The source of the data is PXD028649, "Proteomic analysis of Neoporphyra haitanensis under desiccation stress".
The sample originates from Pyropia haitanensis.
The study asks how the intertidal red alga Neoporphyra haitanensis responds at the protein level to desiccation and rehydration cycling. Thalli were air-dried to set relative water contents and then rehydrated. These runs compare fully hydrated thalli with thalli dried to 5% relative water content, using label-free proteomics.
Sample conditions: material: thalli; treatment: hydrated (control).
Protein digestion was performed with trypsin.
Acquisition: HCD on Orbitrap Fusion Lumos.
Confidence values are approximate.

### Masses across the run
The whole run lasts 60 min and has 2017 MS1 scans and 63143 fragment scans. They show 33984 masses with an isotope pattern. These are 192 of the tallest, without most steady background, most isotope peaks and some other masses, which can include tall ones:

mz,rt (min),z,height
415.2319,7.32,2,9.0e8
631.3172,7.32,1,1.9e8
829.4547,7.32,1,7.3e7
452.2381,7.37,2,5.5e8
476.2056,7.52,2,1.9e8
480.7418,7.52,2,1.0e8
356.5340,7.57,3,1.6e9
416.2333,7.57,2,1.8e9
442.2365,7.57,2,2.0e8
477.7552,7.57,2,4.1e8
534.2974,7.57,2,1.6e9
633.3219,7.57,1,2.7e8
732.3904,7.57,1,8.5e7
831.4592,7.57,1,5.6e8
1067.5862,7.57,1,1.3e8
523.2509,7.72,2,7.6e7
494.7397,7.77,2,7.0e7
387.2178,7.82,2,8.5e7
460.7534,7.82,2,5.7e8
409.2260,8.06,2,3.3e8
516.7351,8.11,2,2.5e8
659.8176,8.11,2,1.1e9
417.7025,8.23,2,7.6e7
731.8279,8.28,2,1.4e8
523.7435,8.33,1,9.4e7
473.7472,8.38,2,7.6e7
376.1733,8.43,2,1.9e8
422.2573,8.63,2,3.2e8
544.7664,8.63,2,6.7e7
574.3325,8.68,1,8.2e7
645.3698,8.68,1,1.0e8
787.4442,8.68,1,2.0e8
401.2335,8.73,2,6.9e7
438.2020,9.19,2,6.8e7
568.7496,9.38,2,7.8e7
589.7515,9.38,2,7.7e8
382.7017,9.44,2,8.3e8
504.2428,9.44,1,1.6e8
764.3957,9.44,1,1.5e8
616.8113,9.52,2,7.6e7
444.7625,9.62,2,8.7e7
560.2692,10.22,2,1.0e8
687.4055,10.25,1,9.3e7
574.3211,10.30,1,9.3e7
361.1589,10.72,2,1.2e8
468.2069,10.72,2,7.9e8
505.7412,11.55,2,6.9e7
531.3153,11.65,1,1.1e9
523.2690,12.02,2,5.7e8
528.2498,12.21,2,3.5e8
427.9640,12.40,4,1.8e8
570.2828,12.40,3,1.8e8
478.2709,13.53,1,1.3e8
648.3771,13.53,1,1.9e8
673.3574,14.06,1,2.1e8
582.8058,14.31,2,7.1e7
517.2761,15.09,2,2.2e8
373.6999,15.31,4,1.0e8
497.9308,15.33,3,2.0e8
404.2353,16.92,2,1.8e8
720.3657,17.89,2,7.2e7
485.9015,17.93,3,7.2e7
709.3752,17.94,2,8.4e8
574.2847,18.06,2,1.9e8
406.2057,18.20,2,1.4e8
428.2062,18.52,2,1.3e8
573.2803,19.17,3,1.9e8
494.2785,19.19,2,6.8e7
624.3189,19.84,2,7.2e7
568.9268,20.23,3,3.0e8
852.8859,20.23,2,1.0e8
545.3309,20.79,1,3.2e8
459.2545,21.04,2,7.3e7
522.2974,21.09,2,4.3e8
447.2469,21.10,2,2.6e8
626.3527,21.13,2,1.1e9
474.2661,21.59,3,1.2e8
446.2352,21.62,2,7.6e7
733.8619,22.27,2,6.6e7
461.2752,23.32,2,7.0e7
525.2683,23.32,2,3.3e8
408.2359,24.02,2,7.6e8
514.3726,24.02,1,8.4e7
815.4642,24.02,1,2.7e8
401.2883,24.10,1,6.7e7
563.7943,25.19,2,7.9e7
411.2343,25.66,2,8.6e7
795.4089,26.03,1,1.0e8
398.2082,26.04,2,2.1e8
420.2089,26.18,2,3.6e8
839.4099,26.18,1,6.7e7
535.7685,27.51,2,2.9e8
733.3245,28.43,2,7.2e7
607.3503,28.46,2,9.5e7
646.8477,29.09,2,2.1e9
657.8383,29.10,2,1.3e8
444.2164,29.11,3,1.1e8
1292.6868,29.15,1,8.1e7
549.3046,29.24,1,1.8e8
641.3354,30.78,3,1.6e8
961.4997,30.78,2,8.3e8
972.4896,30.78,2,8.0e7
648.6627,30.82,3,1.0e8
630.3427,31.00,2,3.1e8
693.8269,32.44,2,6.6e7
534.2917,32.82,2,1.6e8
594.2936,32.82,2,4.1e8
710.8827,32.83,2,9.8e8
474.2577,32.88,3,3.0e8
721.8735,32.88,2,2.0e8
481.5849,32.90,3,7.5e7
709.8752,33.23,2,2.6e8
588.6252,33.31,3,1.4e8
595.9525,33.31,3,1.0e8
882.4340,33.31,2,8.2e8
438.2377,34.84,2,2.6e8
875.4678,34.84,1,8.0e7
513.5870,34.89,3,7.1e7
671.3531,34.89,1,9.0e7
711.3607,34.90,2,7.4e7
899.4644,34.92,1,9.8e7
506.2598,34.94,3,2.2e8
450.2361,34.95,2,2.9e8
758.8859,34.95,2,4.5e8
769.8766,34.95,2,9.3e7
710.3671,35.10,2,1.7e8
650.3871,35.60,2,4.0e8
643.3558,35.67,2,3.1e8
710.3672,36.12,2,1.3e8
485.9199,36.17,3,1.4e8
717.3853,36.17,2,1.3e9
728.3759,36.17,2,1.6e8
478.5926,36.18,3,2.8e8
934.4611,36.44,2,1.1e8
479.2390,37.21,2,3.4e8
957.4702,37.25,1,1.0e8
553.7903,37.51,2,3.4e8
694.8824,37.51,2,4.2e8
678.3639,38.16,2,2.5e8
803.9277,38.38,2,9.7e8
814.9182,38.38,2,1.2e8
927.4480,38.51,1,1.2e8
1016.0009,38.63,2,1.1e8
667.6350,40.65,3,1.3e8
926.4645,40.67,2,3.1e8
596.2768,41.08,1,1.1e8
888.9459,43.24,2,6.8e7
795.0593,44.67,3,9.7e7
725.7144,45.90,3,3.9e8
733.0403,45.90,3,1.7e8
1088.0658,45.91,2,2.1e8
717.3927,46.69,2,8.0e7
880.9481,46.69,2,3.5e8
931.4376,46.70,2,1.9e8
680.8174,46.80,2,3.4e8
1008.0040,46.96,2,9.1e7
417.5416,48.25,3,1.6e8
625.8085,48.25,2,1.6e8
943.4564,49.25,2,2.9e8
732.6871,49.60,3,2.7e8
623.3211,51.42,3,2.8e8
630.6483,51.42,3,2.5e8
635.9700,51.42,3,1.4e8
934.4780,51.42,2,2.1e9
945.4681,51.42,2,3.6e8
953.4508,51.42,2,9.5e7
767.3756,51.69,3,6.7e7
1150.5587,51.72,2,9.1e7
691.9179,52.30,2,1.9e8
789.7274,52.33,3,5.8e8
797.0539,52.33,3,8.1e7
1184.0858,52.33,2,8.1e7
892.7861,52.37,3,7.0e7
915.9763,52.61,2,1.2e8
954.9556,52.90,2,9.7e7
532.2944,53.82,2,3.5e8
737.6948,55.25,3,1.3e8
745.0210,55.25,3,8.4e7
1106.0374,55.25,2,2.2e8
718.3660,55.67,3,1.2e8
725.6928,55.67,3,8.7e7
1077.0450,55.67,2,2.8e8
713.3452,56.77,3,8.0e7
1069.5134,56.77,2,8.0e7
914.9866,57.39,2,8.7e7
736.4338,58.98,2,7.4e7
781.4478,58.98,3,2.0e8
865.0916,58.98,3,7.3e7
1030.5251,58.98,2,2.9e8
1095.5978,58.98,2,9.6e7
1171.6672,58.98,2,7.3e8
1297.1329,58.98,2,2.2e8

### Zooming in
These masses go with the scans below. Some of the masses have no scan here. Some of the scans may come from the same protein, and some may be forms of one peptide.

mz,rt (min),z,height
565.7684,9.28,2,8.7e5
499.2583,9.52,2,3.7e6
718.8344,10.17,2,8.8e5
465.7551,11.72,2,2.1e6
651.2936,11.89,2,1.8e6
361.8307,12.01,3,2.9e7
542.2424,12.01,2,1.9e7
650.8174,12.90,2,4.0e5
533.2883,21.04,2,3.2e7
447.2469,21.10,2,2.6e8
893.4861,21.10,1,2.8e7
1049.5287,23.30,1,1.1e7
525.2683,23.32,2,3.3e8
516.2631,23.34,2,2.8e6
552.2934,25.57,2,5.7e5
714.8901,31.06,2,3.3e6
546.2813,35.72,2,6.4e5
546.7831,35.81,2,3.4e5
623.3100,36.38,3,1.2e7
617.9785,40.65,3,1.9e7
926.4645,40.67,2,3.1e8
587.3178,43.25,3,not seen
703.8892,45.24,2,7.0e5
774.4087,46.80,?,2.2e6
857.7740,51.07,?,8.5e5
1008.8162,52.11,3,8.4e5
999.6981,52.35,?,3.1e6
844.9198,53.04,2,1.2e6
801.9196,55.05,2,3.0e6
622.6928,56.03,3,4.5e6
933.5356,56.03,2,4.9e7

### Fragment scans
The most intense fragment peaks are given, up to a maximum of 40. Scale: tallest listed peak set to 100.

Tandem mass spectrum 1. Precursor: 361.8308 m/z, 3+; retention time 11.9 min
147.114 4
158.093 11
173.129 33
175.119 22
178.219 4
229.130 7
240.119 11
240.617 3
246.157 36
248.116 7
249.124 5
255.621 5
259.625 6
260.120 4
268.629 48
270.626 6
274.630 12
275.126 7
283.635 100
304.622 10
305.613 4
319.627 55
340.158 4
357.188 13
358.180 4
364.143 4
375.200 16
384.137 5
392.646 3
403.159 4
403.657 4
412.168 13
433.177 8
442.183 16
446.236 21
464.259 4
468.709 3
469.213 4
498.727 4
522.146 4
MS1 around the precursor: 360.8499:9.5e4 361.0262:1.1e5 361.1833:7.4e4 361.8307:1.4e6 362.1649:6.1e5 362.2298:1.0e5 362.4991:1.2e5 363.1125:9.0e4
Peptide candidates: {"SIVNADAEAR + a calcium ion in place of two protons (+37.947 Da) (site open)": "90%"}
From: Allophycocyanin alpha chain (apcA, P59856, Pyropia yezoensis)
Matched peaks:
147.114 4 n/a
158.093 11 y_1-NH3
173.129 33 a_2
175.119 22 y_1
178.219 4 n/a
229.130 7 y_2-NH3
240.119 11 n/a
240.617 3 n/a
246.157 36 y_2
248.116 7 n/a
249.124 5 n/a
255.621 5 n/a
259.625 6 n/a
260.120 4 n/a
268.629 48 n/a
270.626 6 n/a
274.630 12 n/a
275.126 7 n/a
283.635 100 n/a
304.622 10 n/a
305.613 4 n/a
319.627 55 n/a
340.158 4 n/a
357.188 13 y_3-H2O
358.180 4 n/a
364.143 4 n/a
375.200 16 y_3
384.137 5 y_7-NH3²⁺
392.646 3 y_7²⁺
403.159 4 n/a
403.657 4 n/a
412.168 13 n/a
433.177 8 y_8-H2O²⁺
442.183 16 y_8²⁺
446.236 21 y_4
464.259 4 n/a
468.709 3 n/a
469.213 4 n/a
498.727 4 y_9²⁺
522.146 4 n/a

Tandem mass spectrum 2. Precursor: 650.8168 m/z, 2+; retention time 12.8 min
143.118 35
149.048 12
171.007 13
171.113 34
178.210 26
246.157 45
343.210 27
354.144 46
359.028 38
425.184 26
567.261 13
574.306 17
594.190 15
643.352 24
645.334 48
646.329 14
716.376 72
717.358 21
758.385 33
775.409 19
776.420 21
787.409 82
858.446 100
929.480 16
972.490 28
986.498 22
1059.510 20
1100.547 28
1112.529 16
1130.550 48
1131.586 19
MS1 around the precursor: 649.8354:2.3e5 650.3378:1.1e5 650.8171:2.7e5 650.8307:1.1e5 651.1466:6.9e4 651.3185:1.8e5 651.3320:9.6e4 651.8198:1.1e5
Peptide candidates: {"EAGGGAAAAAAAADAR": "99%"}
From: Uncharacterized protein (I4F81_009234, A0ACC3C8V2, Pyropia yezoensis)
Matched peaks:
143.118 35 n/a
149.048 12 n/a
171.007 13 n/a
171.113 34 n/a
178.210 26 n/a
246.157 45 y_2
343.210 27 n/a
354.144 46 b_5-H2O
359.028 38 n/a
425.184 26 b_6-H2O
567.261 13 n/a
574.306 17 n/a
594.190 15 n/a
643.352 24 n/a
645.334 48 y_7
646.329 14 n/a
716.376 72 y_8
717.358 21 n/a
758.385 33 n/a
775.409 19 n/a
776.420 21 n/a
787.409 82 y_9
858.446 100 y_10
929.480 16 y_11
972.490 28 n/a
986.498 22 y_12
1059.510 20 n/a
1100.547 28 y_14
1112.529 16 n/a
1130.550 48 n/a
1131.586 19 n/a

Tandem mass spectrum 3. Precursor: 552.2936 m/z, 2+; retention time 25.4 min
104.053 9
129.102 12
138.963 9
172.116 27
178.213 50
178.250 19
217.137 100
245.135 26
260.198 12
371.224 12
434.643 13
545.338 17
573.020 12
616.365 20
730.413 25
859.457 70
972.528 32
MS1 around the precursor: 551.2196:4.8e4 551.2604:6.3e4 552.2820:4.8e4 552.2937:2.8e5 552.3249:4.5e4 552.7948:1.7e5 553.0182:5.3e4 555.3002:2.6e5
Peptide candidates: {"MLENAGVELK": "99%"}
From: Glutathione reductase (GR, M1RGU0, Pyropia haitanensis)
Matched peaks:
104.053 9 imm(M)
129.102 12 y_1-H2O
138.963 9 n/a
172.116 27 n/a
178.213 50 n/a
178.250 19 n/a
217.137 100 a_2
245.135 26 b_2
260.198 12 y_2
371.224 12 y_3-H2O
434.643 13 n/a
545.338 17 y_5
573.020 12 n/a
616.365 20 y_6
730.413 25 y_7
859.457 70 y_8
972.528 32 y_9

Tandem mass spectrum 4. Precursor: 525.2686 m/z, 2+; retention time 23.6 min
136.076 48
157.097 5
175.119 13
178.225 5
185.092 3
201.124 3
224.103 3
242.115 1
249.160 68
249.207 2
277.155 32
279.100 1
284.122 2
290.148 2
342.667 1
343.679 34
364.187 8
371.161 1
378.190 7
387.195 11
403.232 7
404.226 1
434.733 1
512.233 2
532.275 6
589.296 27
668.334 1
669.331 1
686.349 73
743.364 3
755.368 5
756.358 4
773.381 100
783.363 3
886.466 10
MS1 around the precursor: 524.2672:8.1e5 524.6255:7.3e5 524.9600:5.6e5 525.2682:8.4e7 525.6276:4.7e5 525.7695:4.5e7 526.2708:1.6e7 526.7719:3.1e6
Peptide candidates: {"YLSPGELDR": "99%"}
From: Allophycocyanin alpha chain (apcA, P59856, Pyropia yezoensis)
Matched peaks:
136.076 48 imm(Y)
157.097 5 internal-SP-CO
175.119 13 y_1
178.225 5 n/a
185.092 3 internal-SP
201.124 3 internal-LS
224.103 3 internal-SPG-H2O
242.115 1 internal-SPG
249.160 68 a_2
249.207 2 n/a
277.155 32 b_2
279.100 1 n/a
284.122 2 n/a
290.148 2 y_2
342.667 1 n/a
343.679 34 y_6²⁺
364.187 8 b_3
371.161 1 n/a
378.190 7 y_7-H2O²⁺
387.195 11 y_7²⁺
403.232 7 y_3
404.226 1 n/a
434.733 1 y_8-H2O²⁺
512.233 2 internal-PGELD
532.275 6 y_4
589.296 27 y_5
668.334 1 y_6-H2O
669.331 1 n/a
686.349 73 y_6
743.364 3 n/a
755.368 5 y_7-H2O
756.358 4 y_7-NH3
773.381 100 y_7
783.363 3 n/a
886.466 10 y_8

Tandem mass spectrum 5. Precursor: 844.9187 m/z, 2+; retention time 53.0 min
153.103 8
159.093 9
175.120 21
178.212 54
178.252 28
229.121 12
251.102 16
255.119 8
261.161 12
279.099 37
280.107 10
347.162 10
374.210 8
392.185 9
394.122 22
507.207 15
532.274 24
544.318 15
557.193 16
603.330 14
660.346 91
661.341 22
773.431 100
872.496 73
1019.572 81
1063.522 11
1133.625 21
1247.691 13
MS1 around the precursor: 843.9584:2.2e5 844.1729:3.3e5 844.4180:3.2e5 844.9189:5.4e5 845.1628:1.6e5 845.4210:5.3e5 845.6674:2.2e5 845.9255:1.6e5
Peptide candidates: {"YDYDLFVIGAGSGGVR": "99%"}
From: Glutathione reductase (GR, M1RGU0, Pyropia haitanensis)
Matched peaks:
153.103 8 n/a
159.093 9 n/a
175.120 21 y_1
178.212 54 n/a
178.252 28 n/a
229.121 12 internal-DL
251.102 16 a_2
255.119 8 n/a
261.161 12 internal-LF
279.099 37 b_2
280.107 10 n/a
347.162 10 n/a
374.210 8 n/a
392.185 9 internal-YDL
394.122 22 n/a
507.207 15 internal-DYDL
532.274 24 n/a
544.318 15 n/a
557.193 16 b_4
603.330 14 y_7
660.346 91 y_8
661.341 22 n/a
773.431 100 y_9
872.496 73 y_10
1019.572 81 y_11
1063.522 11 n/a
1133.625 21 n/a
1247.691 13 y_13

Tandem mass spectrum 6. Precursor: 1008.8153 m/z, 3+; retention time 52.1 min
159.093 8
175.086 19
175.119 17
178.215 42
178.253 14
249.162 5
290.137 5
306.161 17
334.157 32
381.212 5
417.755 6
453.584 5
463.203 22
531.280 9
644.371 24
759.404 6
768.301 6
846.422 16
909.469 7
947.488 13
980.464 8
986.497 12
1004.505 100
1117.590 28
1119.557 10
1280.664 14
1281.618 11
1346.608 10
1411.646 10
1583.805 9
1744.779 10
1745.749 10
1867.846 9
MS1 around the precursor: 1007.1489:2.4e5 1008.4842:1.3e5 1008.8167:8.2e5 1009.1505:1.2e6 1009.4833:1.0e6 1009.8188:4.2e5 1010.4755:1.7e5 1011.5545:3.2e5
Peptide candidates: {"FWEVISEEHGIDSSGAYIGTSDLQLDR": "90%"}
From: Tubulin beta chain (TUBB1, Q84TG9, Pyropia yezoensis)
Matched peaks:
159.093 8 imm(W)
175.086 19 n/a
175.119 17 y_1
178.215 42 n/a
178.253 14 n/a
249.162 5 n/a
290.137 5 n/a
306.161 17 a_2
334.157 32 b_2
381.212 5 n/a
417.755 6 n/a
453.584 5 n/a
463.203 22 b_3
531.280 9 y_4
644.371 24 y_5
759.404 6 y_6
768.301 6 n/a
846.422 16 y_7
909.469 7 n/a
947.488 13 y_8
980.464 8 n/a
986.497 12 y_9-H2O
1004.505 100 y_9
1117.590 28 y_10
1119.557 10 n/a
1280.664 14 y_11
1281.618 11 y_24²⁺
1346.608 10 n/a
1411.646 10 n/a
1583.805 9 n/a
1744.779 10 b_16
1745.749 10 n/a
1867.846 9 n/a

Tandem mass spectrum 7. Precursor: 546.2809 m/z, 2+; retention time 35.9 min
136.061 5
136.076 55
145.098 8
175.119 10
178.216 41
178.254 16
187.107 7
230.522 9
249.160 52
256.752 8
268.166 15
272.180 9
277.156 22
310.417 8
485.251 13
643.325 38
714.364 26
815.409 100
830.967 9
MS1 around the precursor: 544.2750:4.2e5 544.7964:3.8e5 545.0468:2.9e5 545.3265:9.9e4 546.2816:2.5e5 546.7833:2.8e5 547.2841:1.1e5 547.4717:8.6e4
Peptide candidates: {"YLTASAYFR": "95%"}
From: Tubulin beta chain (TUBB1, Q84TG9, Pyropia yezoensis)
Matched peaks:
136.061 5 n/a
136.076 55 imm(Y)
145.098 8 n/a
175.119 10 y_1
178.216 41 n/a
178.254 16 n/a
187.107 7 n/a
230.522 9 n/a
249.160 52 a_2
256.752 8 n/a
268.166 15 n/a
272.180 9 n/a
277.156 22 b_2
310.417 8 n/a
485.251 13 y_3
643.325 38 y_5
714.364 26 y_6
815.409 100 y_7
830.967 9 n/a

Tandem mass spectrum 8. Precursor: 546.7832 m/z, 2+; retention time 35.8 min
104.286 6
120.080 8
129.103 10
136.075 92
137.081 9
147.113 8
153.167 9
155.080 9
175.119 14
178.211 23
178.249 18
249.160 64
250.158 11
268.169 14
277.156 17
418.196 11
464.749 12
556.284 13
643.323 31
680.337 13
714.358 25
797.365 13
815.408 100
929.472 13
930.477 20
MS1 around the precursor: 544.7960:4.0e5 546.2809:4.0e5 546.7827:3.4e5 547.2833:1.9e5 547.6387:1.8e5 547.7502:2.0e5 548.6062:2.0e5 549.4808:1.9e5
Peptide candidates: {"YLTASAYFR as its M+1 isotope": "99%"}
From: Tubulin beta chain (TUBB1, Q84TG9, Pyropia yezoensis)
Matched peaks:
104.286 6 n/a
120.080 8 imm(F)
129.103 10 n/a
136.075 92 imm(Y)
137.081 9 n/a
147.113 8 n/a
153.167 9 n/a
155.080 9 n/a
175.119 14 y_1
178.211 23 n/a
178.249 18 n/a
249.160 64 a_2
250.158 11 n/a
268.169 14 n/a
277.156 17 b_2
418.196 11 n/a
464.749 12 y_8²⁺
556.284 13 y_4
643.323 31 y_5
680.337 13 n/a
714.358 25 y_6
797.365 13 n/a
815.408 100 y_7
929.472 13 n/a
930.477 20 n/a

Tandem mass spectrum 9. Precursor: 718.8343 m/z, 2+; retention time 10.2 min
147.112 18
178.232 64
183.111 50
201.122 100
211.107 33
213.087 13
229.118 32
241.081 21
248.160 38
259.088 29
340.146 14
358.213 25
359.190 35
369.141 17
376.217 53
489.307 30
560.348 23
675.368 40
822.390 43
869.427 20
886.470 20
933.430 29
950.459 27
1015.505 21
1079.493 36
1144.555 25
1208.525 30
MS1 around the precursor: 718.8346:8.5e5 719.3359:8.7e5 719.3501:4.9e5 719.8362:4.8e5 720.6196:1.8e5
Peptide candidates: {"EVEEQM(ox)DAIQTK": "99%"}
From: Tubulin beta chain (TUBB1, Q84TG9, Pyropia yezoensis)
Matched peaks:
147.112 18 y_1
178.232 64 n/a
183.111 50 n/a
201.122 100 a_2
211.107 33 b_2-H2O
213.087 13 n/a
229.118 32 b_2
241.081 21 n/a
248.160 38 y_2
259.088 29 n/a
340.146 14 b_3-H2O
358.213 25 y_3-H2O
359.190 35 y_3-NH3
369.141 17 n/a
376.217 53 y_3
489.307 30 y_4
560.348 23 y_5
675.368 40 y_6
822.390 43 y_7
869.427 20 n/a
886.470 20 n/a
933.430 29 y_8-NH3
950.459 27 y_8
1015.505 21 y_9-CH4SO
1079.493 36 y_9
1144.555 25 n/a
1208.525 30 y_10

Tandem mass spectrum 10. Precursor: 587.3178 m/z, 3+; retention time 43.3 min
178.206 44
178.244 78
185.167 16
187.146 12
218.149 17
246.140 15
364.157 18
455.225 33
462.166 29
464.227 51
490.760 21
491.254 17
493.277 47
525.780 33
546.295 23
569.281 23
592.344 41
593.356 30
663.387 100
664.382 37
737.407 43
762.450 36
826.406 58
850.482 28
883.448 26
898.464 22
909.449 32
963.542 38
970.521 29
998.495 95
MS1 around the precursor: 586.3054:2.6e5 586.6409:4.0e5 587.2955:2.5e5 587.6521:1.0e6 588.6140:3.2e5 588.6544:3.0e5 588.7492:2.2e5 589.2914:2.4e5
Peptide candidates: no peptide assigned

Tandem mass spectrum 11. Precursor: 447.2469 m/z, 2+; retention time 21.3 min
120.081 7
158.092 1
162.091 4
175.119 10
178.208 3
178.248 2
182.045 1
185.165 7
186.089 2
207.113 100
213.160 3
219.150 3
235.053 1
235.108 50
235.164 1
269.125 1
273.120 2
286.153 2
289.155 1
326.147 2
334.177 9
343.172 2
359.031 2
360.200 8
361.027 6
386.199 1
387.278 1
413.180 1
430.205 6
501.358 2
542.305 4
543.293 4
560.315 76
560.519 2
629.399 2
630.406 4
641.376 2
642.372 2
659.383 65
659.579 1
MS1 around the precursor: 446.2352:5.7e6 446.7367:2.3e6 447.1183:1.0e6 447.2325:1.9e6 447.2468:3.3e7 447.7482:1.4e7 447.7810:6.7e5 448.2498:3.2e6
Peptide candidates: {"SFVLSGQR": "95%"}
From: Allophycocyanin alpha chain (apcA, P59856, Pyropia yezoensis)
Matched peaks:
120.081 7 imm(F)
158.092 1 y_1-NH3
162.091 4 n/a
175.119 10 y_1
178.208 3 n/a
178.248 2 n/a
182.045 1 n/a
185.165 7 internal-VL-CO
186.089 2 internal-GQ
207.113 100 a_2
213.160 3 internal-VL
219.150 3 n/a
235.053 1 n/a
235.108 50 b_2
235.164 1 n/a
269.125 1 n/a
273.120 2 internal-SGQ
286.153 2 y_2-NH3
289.155 1 n/a
326.147 2 n/a
334.177 9 b_3
343.172 2 y_3-NH3
359.031 2 n/a
360.200 8 y_3
361.027 6 n/a
386.199 1 n/a
387.278 1 n/a
413.180 1 n/a
430.205 6 y_4-NH3
501.358 2 n/a
542.305 4 y_5-H2O
543.293 4 y_5-NH3
560.315 76 y_5
560.519 2 n/a
629.399 2 n/a
630.406 4 n/a
641.376 2 y_6-H2O
642.372 2 n/a
659.383 65 y_6
659.579 1 n/a

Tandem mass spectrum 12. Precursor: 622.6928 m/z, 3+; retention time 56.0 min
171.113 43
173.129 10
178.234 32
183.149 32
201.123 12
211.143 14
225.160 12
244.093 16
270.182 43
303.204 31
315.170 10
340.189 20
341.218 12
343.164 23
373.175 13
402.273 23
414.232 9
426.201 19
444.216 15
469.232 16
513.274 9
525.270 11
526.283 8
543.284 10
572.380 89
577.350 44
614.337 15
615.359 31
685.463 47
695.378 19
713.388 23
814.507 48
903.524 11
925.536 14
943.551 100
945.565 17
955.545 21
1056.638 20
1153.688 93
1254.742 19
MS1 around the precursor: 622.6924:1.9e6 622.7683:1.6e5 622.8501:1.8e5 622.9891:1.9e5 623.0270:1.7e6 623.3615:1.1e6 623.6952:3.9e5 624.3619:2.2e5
Peptide candidates: {"GIVAGDVTPIEEIGLVGVK": "99%"}
From: Allophycocyanin alpha chain (apcA, P59856, Pyropia yezoensis)
Matched peaks:
171.113 43 b_2
173.129 10 internal-VT-CO
178.234 32 n/a
183.149 32 n/a
201.123 12 internal-VT
211.143 14 n/a
225.160 12 n/a
244.093 16 internal-AGD
270.182 43 b_3
303.204 31 y_3
315.170 10 n/a
340.189 20 internal-PIE
341.218 12 b_4
343.164 23 internal-VAGD
373.175 13 internal-GDVT
402.273 23 y_4
414.232 9 n/a
426.201 19 n/a
444.216 15 n/a
469.232 16 internal-PIEE
513.274 9 b_6
525.270 11 n/a
526.283 8 n/a
543.284 10 n/a
572.380 89 y_6
577.350 44 y_11²⁺
614.337 15 n/a
615.359 31 n/a
685.463 47 y_7
695.378 19 b_8-H2O
713.388 23 b_8
814.507 48 y_8
903.524 11 n/a
925.536 14 y_9-H2O
943.551 100 y_9
945.565 17 n/a
955.545 21 n/a
1056.638 20 y_10
1153.688 93 y_11
1254.742 19 y_12

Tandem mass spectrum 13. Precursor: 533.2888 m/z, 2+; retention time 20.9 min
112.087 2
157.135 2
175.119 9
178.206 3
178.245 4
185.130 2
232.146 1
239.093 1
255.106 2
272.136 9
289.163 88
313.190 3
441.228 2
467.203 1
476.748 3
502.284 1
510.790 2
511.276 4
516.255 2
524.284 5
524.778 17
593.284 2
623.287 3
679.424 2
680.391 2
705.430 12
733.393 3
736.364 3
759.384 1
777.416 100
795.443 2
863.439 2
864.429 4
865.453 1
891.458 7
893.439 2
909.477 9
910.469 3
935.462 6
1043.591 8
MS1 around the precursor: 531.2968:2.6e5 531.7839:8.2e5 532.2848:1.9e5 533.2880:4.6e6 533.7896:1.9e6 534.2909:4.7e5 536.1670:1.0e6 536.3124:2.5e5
Peptide candidates: {"IAQILTDNR plus a sodium ion in place of a proton (+21.982 Da), site not determined": "90%"}
From: Allophycocyanin alpha chain (apcA, P59856, Pyropia yezoensis)
Matched peaks:
112.087 2 imm(R-NH3)
157.135 2 a_2
175.119 9 y_1
178.206 3 n/a
178.245 4 n/a
185.130 2 b_2
232.146 1 n/a
239.093 1 n/a
255.106 2 y_4-H2O²⁺
272.136 9 y_2-NH3
289.163 88 y_2
313.190 3 b_3
441.228 2 y_7²⁺
467.203 1 n/a
476.748 3 y_8²⁺
502.284 1 n/a
510.790 2 n/a
511.276 4 n/a
516.255 2 n/a
524.284 5 parent-H2O²⁺
524.778 17 parent-NH3²⁺
593.284 2 n/a
623.287 3 n/a
679.424 2 n/a
680.391 2 n/a
705.430 12 n/a
733.393 3 n/a
736.364 3 y_6-NH3
759.384 1 n/a
777.416 100 b_7
795.443 2 n/a
863.439 2 y_7-H2O
864.429 4 y_7-NH3
865.453 1 n/a
891.458 7 b_8
893.439 2 n/a
909.477 9 n/a
910.469 3 n/a
935.462 6 y_8-NH3
1043.591 8 n/a

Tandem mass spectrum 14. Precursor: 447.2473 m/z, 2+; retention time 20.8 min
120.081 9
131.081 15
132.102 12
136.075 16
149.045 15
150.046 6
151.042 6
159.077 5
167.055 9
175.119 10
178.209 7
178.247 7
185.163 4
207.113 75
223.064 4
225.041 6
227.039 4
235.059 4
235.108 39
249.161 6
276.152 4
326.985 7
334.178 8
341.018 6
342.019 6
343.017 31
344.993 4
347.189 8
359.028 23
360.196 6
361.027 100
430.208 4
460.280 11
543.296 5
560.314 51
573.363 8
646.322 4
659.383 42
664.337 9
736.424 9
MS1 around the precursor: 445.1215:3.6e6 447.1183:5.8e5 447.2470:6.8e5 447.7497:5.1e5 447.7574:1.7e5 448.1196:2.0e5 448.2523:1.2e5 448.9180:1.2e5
The same precursor as scan 11. Shared peaks include that scan's b_2, b_3, y_1, y_3, y_5 and y_6.
Peptide candidates: {"SFVLSGQR": "85%"}
From: Allophycocyanin alpha chain (apcA, P59856, Pyropia yezoensis)
Matched peaks:
120.081 9 imm(F)
131.081 15 n/a
132.102 12 n/a
136.075 16 n/a
149.045 15 n/a
150.046 6 n/a
151.042 6 n/a
159.077 5 n/a
167.055 9 n/a
175.119 10 y_1
178.209 7 n/a
178.247 7 n/a
185.163 4 n/a
207.113 75 a_2
223.064 4 n/a
225.041 6 n/a
227.039 4 n/a
235.059 4 n/a
235.108 39 b_2
249.161 6 n/a
276.152 4 n/a
326.985 7 n/a
334.178 8 b_3
341.018 6 n/a
342.019 6 n/a
343.017 31 n/a
344.993 4 n/a
347.189 8 n/a
359.028 23 n/a
360.196 6 y_3
361.027 100 n/a
430.208 4 y_4-NH3
460.280 11 n/a
543.296 5 n/a
560.314 51 y_5
573.363 8 n/a
646.322 4 n/a
659.383 42 y_6
664.337 9 n/a
736.424 9 n/a

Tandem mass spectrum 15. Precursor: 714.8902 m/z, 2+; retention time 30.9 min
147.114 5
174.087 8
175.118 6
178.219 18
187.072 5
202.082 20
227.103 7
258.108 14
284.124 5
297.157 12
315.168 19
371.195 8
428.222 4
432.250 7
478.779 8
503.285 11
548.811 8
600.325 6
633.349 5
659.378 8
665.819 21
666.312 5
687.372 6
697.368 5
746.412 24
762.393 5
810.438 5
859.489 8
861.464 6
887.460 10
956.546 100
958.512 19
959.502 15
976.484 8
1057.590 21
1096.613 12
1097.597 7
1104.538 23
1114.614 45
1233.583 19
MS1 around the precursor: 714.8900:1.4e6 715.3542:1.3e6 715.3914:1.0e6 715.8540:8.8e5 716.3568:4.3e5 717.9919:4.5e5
Peptide candidates: {"NSLGTPISGVAEGVK": "99%"}
From: Allophycocyanin alpha chain (apcA, P59856, Pyropia yezoensis)
Matched peaks:
147.114 5 y_1
174.087 8 a_2
175.118 6 n/a
178.219 18 n/a
187.072 5 internal-EG
202.082 20 b_2
227.103 7 n/a
258.108 14 internal-AEG
284.124 5 n/a
297.157 12 b_3-H2O
315.168 19 b_3
371.195 8 n/a
428.222 4 n/a
432.250 7 y_4
478.779 8 y_10²⁺
503.285 11 y_5
548.811 8 y_12-H2O²⁺
600.325 6 n/a
633.349 5 n/a
659.378 8 y_7
665.819 21 n/a
666.312 5 n/a
687.372 6 n/a
697.368 5 n/a
746.412 24 y_8
762.393 5 n/a
810.438 5 n/a
859.489 8 y_9
861.464 6 n/a
887.460 10 n/a
956.546 100 y_10
958.512 19 n/a
959.502 15 n/a
976.484 8 n/a
1057.590 21 y_11
1096.613 12 y_12-H2O
1097.597 7 y_12-NH3
1104.538 23 n/a
1114.614 45 y_12
1233.583 19 n/a

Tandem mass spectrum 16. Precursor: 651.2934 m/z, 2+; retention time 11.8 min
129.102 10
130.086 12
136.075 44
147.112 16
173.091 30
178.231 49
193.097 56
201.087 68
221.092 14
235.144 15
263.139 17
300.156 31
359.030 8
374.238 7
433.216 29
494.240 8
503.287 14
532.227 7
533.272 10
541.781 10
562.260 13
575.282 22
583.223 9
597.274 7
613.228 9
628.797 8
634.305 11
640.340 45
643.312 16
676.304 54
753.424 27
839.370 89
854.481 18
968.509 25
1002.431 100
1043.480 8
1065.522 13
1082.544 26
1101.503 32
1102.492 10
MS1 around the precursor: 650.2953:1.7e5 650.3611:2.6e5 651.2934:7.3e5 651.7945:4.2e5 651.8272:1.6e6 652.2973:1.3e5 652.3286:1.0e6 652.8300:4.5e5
Peptide candidates: {"AEVYYNEGSGGR": "99%"}
From: Tubulin beta chain (TUBB1, Q84TG9, Pyropia yezoensis)
Matched peaks:
129.102 10 n/a
130.086 12 n/a
136.075 44 imm(Y)
147.112 16 n/a
173.091 30 a_2
178.231 49 n/a
193.097 56 n/a
201.087 68 b_2
221.092 14 n/a
235.144 15 internal-VY-CO
263.139 17 internal-VY
300.156 31 b_3
359.030 8 n/a
374.238 7 n/a
433.216 29 y_5
494.240 8 n/a
503.287 14 n/a
532.227 7 n/a
533.272 10 n/a
541.781 10 n/a
562.260 13 y_6
575.282 22 n/a
583.223 9 n/a
597.274 7 n/a
613.228 9 n/a
628.797 8 n/a
634.305 11 n/a
640.340 45 n/a
643.312 16 n/a
676.304 54 y_7
753.424 27 n/a
839.370 89 y_8
854.481 18 n/a
968.509 25 n/a
1002.431 100 y_9
1043.480 8 n/a
1065.522 13 n/a
1082.544 26 n/a
1101.503 32 y_10
1102.492 10 n/a

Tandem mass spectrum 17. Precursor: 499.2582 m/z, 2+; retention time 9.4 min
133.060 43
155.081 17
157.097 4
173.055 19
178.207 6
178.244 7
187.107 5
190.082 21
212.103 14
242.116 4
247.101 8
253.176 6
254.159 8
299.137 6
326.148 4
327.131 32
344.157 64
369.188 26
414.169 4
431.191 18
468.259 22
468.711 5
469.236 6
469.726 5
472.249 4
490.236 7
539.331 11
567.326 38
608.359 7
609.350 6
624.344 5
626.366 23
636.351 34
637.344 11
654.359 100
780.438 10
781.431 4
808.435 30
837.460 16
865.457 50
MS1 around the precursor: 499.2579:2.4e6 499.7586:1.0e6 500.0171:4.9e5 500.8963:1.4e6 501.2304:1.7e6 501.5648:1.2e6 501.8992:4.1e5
Peptide candidates: {"RPDVVSPGGN": "99%"}
From: Allophycocyanin alpha chain (apcA, P59856, Pyropia yezoensis)
Matched peaks:
133.060 43 y_1
155.081 17 internal-PG
157.097 4 n/a
173.055 19 y_2-NH3
178.207 6 n/a
178.244 7 n/a
187.107 5 internal-VS
190.082 21 y_2
212.103 14 internal-PGG
242.116 4 internal-SPG
247.101 8 y_3
253.176 6 n/a
254.159 8 b_2
299.137 6 internal-SPGG
326.148 4 y_4-H2O
327.131 32 y_4-NH3
344.157 64 y_4
369.188 26 b_3
414.169 4 y_5-NH3
431.191 18 y_5
468.259 22 b_4
468.711 5 n/a
469.236 6 n/a
469.726 5 n/a
472.249 4 n/a
490.236 7 n/a
539.331 11 a_5
567.326 38 b_5
608.359 7 n/a
609.350 6 n/a
624.344 5 n/a
626.366 23 a_6
636.351 34 b_6-H2O
637.344 11 n/a
654.359 100 b_6
780.438 10 a_8
781.431 4 n/a
808.435 30 b_8
837.460 16 a_9
865.457 50 b_9

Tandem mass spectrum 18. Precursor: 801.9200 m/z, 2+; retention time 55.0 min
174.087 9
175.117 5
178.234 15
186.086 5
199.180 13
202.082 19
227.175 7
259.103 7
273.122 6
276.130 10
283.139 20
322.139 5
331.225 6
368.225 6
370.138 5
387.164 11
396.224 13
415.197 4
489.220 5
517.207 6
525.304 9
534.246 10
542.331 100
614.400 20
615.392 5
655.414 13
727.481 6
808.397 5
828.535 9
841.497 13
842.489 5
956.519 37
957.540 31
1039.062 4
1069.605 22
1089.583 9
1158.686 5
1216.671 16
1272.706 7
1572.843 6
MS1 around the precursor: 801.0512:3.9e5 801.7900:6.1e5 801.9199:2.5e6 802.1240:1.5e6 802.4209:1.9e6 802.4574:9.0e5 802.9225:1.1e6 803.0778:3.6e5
Peptide candidates: {"NSGQFIDWIPNAIK": "99%"}
From: Tubulin beta chain (TUBB1, Q84TG9, Pyropia yezoensis)
Matched peaks:
174.087 9 a_2
175.117 5 n/a
178.234 15 n/a
186.086 5 internal-GQ
199.180 13 n/a
202.082 19 b_2
227.175 7 n/a
259.103 7 b_3
273.122 6 n/a
276.130 10 n/a
283.139 20 internal-PNA
322.139 5 n/a
331.225 6 n/a
368.225 6 n/a
370.138 5 b_4-NH3
387.164 11 b_4
396.224 13 internal-IPNA
415.197 4 internal-IDW
489.220 5 n/a
517.207 6 b_5-NH3
525.304 9 y_5-NH3
534.246 10 n/a
542.331 100 y_5
614.400 20 n/a
615.392 5 n/a
655.414 13 y_6
727.481 6 n/a
808.397 5 n/a
828.535 9 n/a
841.497 13 y_7
842.489 5 n/a
956.519 37 y_8
957.540 31 n/a
1039.062 4 n/a
1069.605 22 y_9
1089.583 9 n/a
1158.686 5 n/a
1216.671 16 y_10
1272.706 7 n/a
1572.843 6 n/a

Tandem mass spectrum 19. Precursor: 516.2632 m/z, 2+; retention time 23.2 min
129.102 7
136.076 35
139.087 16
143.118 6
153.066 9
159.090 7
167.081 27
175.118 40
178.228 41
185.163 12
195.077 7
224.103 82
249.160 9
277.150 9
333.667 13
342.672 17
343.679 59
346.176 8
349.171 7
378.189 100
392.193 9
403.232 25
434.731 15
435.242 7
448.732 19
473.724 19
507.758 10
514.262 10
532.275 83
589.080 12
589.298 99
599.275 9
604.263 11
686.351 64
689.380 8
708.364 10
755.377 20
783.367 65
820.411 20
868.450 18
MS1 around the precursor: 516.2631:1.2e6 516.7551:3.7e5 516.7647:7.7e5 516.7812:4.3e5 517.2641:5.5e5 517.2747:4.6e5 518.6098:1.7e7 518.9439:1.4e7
Relative to scan 4, the neutral mass is about 18.01 Da lighter. The peaks in common include scan 4's y_1, y_3, y_4, y_5, y_6 and y_6²⁺. Moved by the same mass, divided by the ion's charge: that scan's b_3 to 346.176, y_7 to 755.377, y_7²⁺ to 378.189, y_8 to 868.450.
Peptide candidates: {"YLS(-h2o)PGELDR": "90%"}
From: Allophycocyanin alpha chain (apcA, P59856, Pyropia yezoensis)
Matched peaks:
129.102 7 n/a
136.076 35 imm(Y)
139.087 16 internal-S(-h2o)P-CO
143.118 6 n/a
153.066 9 n/a
159.090 7 n/a
167.081 27 internal-S(-h2o)P
175.118 40 y_1
178.228 41 n/a
185.163 12 n/a
195.077 7 n/a
224.103 82 internal-S(-h2o)PG
249.160 9 a_2
277.150 9 n/a
333.667 13 n/a
342.672 17 n/a
343.679 59 y_6²⁺
346.176 8 b_3
349.171 7 n/a
378.189 100 y_7²⁺
392.193 9 n/a
403.232 25 y_3
434.731 15 y_8²⁺
435.242 7 n/a
448.732 19 n/a
473.724 19 n/a
507.758 10 parent-NH3²⁺
514.262 10 y_4-H2O
532.275 83 y_4
589.080 12 n/a
589.298 99 y_5
599.275 9 n/a
604.263 11 n/a
686.351 64 y_6
689.380 8 n/a
708.364 10 n/a
755.377 20 y_7
783.367 65 n/a
820.411 20 n/a
868.450 18 y_8

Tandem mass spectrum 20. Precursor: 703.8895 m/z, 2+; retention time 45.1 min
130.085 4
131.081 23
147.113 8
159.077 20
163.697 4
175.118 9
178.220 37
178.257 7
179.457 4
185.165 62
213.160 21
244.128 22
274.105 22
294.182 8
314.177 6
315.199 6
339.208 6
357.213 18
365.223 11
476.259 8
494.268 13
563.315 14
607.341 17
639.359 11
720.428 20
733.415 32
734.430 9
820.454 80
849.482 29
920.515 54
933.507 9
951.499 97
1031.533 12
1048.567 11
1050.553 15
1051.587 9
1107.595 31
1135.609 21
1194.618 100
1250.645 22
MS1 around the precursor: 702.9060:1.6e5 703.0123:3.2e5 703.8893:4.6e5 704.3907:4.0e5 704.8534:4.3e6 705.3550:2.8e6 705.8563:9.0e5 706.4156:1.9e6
Peptide candidates: {"LVSGVMSGITSSLR": "99%"}
From: Tubulin beta chain (TUBB1, Q84TG9, Pyropia yezoensis)
Matched peaks:
130.085 4 n/a
131.081 23 n/a
147.113 8 n/a
159.077 20 n/a
163.697 4 n/a
175.118 9 y_1
178.220 37 n/a
178.257 7 n/a
179.457 4 n/a
185.165 62 a_2
213.160 21 b_2
244.128 22 internal-VSG
274.105 22 n/a
294.182 8 n/a
314.177 6 n/a
315.199 6 n/a
339.208 6 b_4-H2O
357.213 18 b_4
365.223 11 n/a
476.259 8 y_9²⁺
494.268 13 n/a
563.315 14 y_5
607.341 17 n/a
639.359 11 n/a
720.428 20 n/a
733.415 32 y_7
734.430 9 n/a
820.454 80 y_8
849.482 29 n/a
920.515 54 n/a
933.507 9 n/a
951.499 97 y_9
1031.533 12 n/a
1048.567 11 n/a
1050.553 15 y_10
1051.587 9 n/a
1107.595 31 y_11
1135.609 21 n/a
1194.618 100 y_12
1250.645 22 n/a
Probable second peptide in the scan: SADSQAEILEAFK (2+), giving y_1 147.113, b_2 159.077, b_3 274.105, y_2 294.182, y_5 607.341, y_6 720.428, y_8 920.515, y_9 1048.567

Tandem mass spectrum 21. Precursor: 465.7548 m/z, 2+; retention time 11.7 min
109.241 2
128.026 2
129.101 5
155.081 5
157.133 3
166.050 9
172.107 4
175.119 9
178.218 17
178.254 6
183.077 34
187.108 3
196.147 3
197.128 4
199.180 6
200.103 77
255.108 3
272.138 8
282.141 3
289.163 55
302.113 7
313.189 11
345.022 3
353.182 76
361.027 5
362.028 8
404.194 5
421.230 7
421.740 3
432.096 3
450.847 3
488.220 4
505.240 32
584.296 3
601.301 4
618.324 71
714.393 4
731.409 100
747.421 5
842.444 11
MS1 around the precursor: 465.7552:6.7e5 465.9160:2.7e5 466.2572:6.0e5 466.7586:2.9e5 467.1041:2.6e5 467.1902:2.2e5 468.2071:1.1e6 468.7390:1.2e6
Peptide candidates: {"AQILTDNR": "99%"}
From: Allophycocyanin alpha chain (apcA, P59856, Pyropia yezoensis)
Matched peaks:
109.241 2 n/a
128.026 2 n/a
129.101 5 n/a
155.081 5 n/a
157.133 3 n/a
166.050 9 n/a
172.107 4 a_2
175.119 9 y_1
178.218 17 n/a
178.254 6 n/a
183.077 34 b_2-NH3
187.108 3 n/a
196.147 3 n/a
197.128 4 n/a
199.180 6 n/a
200.103 77 b_2
255.108 3 n/a
272.138 8 y_2-NH3
282.141 3 n/a
289.163 55 y_2
302.113 7 n/a
313.189 11 b_3
345.022 3 n/a
353.182 76 n/a
361.027 5 n/a
362.028 8 n/a
404.194 5 y_3
421.230 7 y_7-H2O²⁺
421.740 3 n/a
432.096 3 n/a
450.847 3 n/a
488.220 4 n/a
505.240 32 y_4
584.296 3 n/a
601.301 4 y_5-NH3
618.324 71 y_5
714.393 4 n/a
731.409 100 y_6
747.421 5 n/a
842.444 11 y_7-NH3

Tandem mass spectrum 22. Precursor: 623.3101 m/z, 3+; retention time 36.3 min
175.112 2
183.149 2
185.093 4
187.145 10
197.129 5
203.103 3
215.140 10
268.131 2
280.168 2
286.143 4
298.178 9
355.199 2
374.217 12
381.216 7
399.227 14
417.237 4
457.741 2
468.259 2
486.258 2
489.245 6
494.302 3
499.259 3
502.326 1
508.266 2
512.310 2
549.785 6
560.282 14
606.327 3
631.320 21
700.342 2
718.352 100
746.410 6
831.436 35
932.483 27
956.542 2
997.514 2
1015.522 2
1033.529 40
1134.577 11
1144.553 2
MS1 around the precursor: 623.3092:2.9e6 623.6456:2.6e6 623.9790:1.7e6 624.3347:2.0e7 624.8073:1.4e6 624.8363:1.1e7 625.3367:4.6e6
Peptide candidates: {"EM(ox)YNSLGTPISGVAEGVK": "60%"}
From: Allophycocyanin alpha chain (apcA, P59856, Pyropia yezoensis), if the peptide is right
Matched peaks:
175.112 2 n/a
183.149 2 n/a
185.093 4 n/a
187.145 10 n/a
197.129 5 n/a
203.103 3 n/a
215.140 10 n/a
268.131 2 n/a
280.168 2 n/a
286.143 4 n/a
298.178 9 n/a
355.199 2 n/a
374.217 12 n/a
381.216 7 n/a
399.227 14 n/a
417.237 4 n/a
457.741 2 n/a
468.259 2 n/a
486.258 2 y_5-NH3
489.245 6 n/a
494.302 3 n/a
499.259 3 n/a
502.326 1 n/a
508.266 2 n/a
512.310 2 n/a
549.785 6 n/a
560.282 14 n/a
606.327 3 n/a
631.320 21 n/a
700.342 2 n/a
718.352 100 n/a
746.410 6 y_8
831.436 35 n/a
932.483 27 n/a
956.542 2 y_10
997.514 2 n/a
1015.522 2 n/a
1033.529 40 n/a
1134.577 11 n/a
1144.553 2 n/a

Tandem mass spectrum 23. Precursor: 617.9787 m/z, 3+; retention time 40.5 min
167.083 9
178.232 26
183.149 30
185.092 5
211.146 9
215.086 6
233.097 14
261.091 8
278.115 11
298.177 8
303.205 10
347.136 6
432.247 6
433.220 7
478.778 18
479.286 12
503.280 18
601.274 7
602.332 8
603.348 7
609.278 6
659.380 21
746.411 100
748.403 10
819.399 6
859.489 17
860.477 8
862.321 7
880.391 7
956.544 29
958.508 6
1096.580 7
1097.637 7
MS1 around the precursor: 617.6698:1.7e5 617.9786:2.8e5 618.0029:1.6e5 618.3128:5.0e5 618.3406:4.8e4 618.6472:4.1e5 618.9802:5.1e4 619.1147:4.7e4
Relative to scan 15, the neutral mass is about 423.15 Da heavier. Shared peaks include scan 15's y_4, y_5, y_7, y_8, y_9, y_10 and y_10²⁺.
Peptide candidates: {"EMYNSLGTPISGVAEGVK": "90%"}
From: Allophycocyanin alpha chain (apcA, P59856, Pyropia yezoensis)
Matched peaks:
167.083 9 n/a
178.232 26 n/a
183.149 30 internal-PI-CO
185.092 5 n/a
211.146 9 internal-PI
215.086 6 n/a
233.097 14 a_2
261.091 8 b_2
278.115 11 internal-YN
298.177 8 internal-PIS
303.205 10 y_3
347.136 6 n/a
432.247 6 y_4
433.220 7 n/a
478.778 18 y_10²⁺
479.286 12 n/a
503.280 18 y_5
601.274 7 n/a
602.332 8 n/a
603.348 7 n/a
609.278 6 n/a
659.380 21 y_7
746.411 100 y_8
748.403 10 n/a
819.399 6 n/a
859.489 17 y_9
860.477 8 n/a
862.321 7 n/a
880.391 7 n/a
956.544 29 y_10
958.508 6 n/a
1096.580 7 y_12-H2O
1097.637 7 n/a

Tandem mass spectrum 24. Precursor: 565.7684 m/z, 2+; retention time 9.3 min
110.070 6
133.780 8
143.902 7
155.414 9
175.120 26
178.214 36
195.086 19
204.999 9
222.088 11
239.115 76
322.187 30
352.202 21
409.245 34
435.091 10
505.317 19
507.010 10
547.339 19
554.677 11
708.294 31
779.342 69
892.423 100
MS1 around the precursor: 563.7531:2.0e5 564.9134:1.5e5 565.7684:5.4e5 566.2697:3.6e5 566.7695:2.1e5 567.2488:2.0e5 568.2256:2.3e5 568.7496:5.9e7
Peptide candidates: {"THLAGEMTDR": "90%"}
From: Glutathione reductase (GR, M1RGU0, Pyropia haitanensis)
Matched peaks:
110.070 6 imm(H)
133.780 8 n/a
143.902 7 n/a
155.414 9 n/a
175.120 26 y_1
178.214 36 n/a
195.086 19 n/a
204.999 9 n/a
222.088 11 n/a
239.115 76 b_2
322.187 30 internal-HLA
352.202 21 b_3
409.245 34 n/a
435.091 10 n/a
505.317 19 n/a
507.010 10 n/a
547.339 19 n/a
554.677 11 n/a
708.294 31 y_6
779.342 69 y_7
892.423 100 y_8

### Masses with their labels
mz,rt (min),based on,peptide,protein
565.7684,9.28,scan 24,THLAGEMTDR,Glutathione reductase (M1RGU0)
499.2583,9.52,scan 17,RPDVVSPGGN,apcA
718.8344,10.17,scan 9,EVEEQM(ox)DAIQTK,TUBB1
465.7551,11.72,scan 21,AQILTDNR,apcA
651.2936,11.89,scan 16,AEVYYNEGSGGR,TUBB1
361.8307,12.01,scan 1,"SIVNADAEAR, carrying a calcium ion in place of two protons (+37.947 Da) at an undetermined site",apcA
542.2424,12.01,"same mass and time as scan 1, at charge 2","SIVNADAEAR plus a calcium ion in place of two protons (+37.947 Da), site not determined",apcA
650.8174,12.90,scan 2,EAGGGAAAAAAAADAR,Uncharacterized protein (A0ACC3C8V2)
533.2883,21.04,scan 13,IAQILTDNR with a sodium ion in place of a proton (+21.982 Da) (unlocalised),apcA
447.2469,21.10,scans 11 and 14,SFVLSGQR,apcA
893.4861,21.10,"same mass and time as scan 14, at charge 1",SFVLSGQR,apcA
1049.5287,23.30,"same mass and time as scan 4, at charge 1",YLSPGELDR,apcA
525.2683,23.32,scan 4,YLSPGELDR,apcA
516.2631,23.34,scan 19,YLS(-h2o)PGELDR,apcA
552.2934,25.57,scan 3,MLENAGVELK,Glutathione reductase (M1RGU0)
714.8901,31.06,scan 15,NSLGTPISGVAEGVK,apcA
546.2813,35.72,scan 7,YLTASAYFR,TUBB1
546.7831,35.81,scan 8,YLTASAYFR as its M+1 isotope,TUBB1
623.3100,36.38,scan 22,EM(ox)YNSLGTPISGVAEGVK (uncertain),"apcA, if the peptide is right"
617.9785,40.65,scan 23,EMYNSLGTPISGVAEGVK,apcA
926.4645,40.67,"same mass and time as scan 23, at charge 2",EMYNSLGTPISGVAEGVK,apcA
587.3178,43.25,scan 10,unlabelled,-
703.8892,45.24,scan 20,LVSGVMSGITSSLR,TUBB1
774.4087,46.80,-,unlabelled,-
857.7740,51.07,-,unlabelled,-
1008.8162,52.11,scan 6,FWEVISEEHGIDSSGAYIGTSDLQLDR,TUBB1
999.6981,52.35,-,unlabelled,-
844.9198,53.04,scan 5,YDYDLFVIGAGSGGVR,Glutathione reductase (M1RGU0)
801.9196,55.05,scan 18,NSGQFIDWIPNAIK,TUBB1
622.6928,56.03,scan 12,GIVAGDVTPIEEIGLVGVK,apcA
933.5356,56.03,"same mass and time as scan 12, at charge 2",GIVAGDVTPIEEIGLVGVK,apcA

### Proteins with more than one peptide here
- Scans 1, 4, 11, 12, 13, 14, 15, 17, 19, 21 and 23: 9 peptides of Allophycocyanin alpha chain (apcA, P59856, Pyropia yezoensis). These scans cover residues 7-25, 28-35, 39-47, 62-71 and 95-131 of its 161 residues. Scan 22 may belong here too.
- Scans 3, 5 and 24: 3 peptides of Glutathione reductase (GR, M1RGU0, Pyropia haitanensis). These scans cover residues 81-96, 180-189 and 290-299 of its 548 residues.
- Scans 6, 7, 8, 9, 16, 18 and 20: 6 peptides of Tubulin beta chain (TUBB1, Q84TG9, Pyropia yezoensis). These scans cover residues 20-58, 228-241, 310-318 and 325-350 of its 458 residues.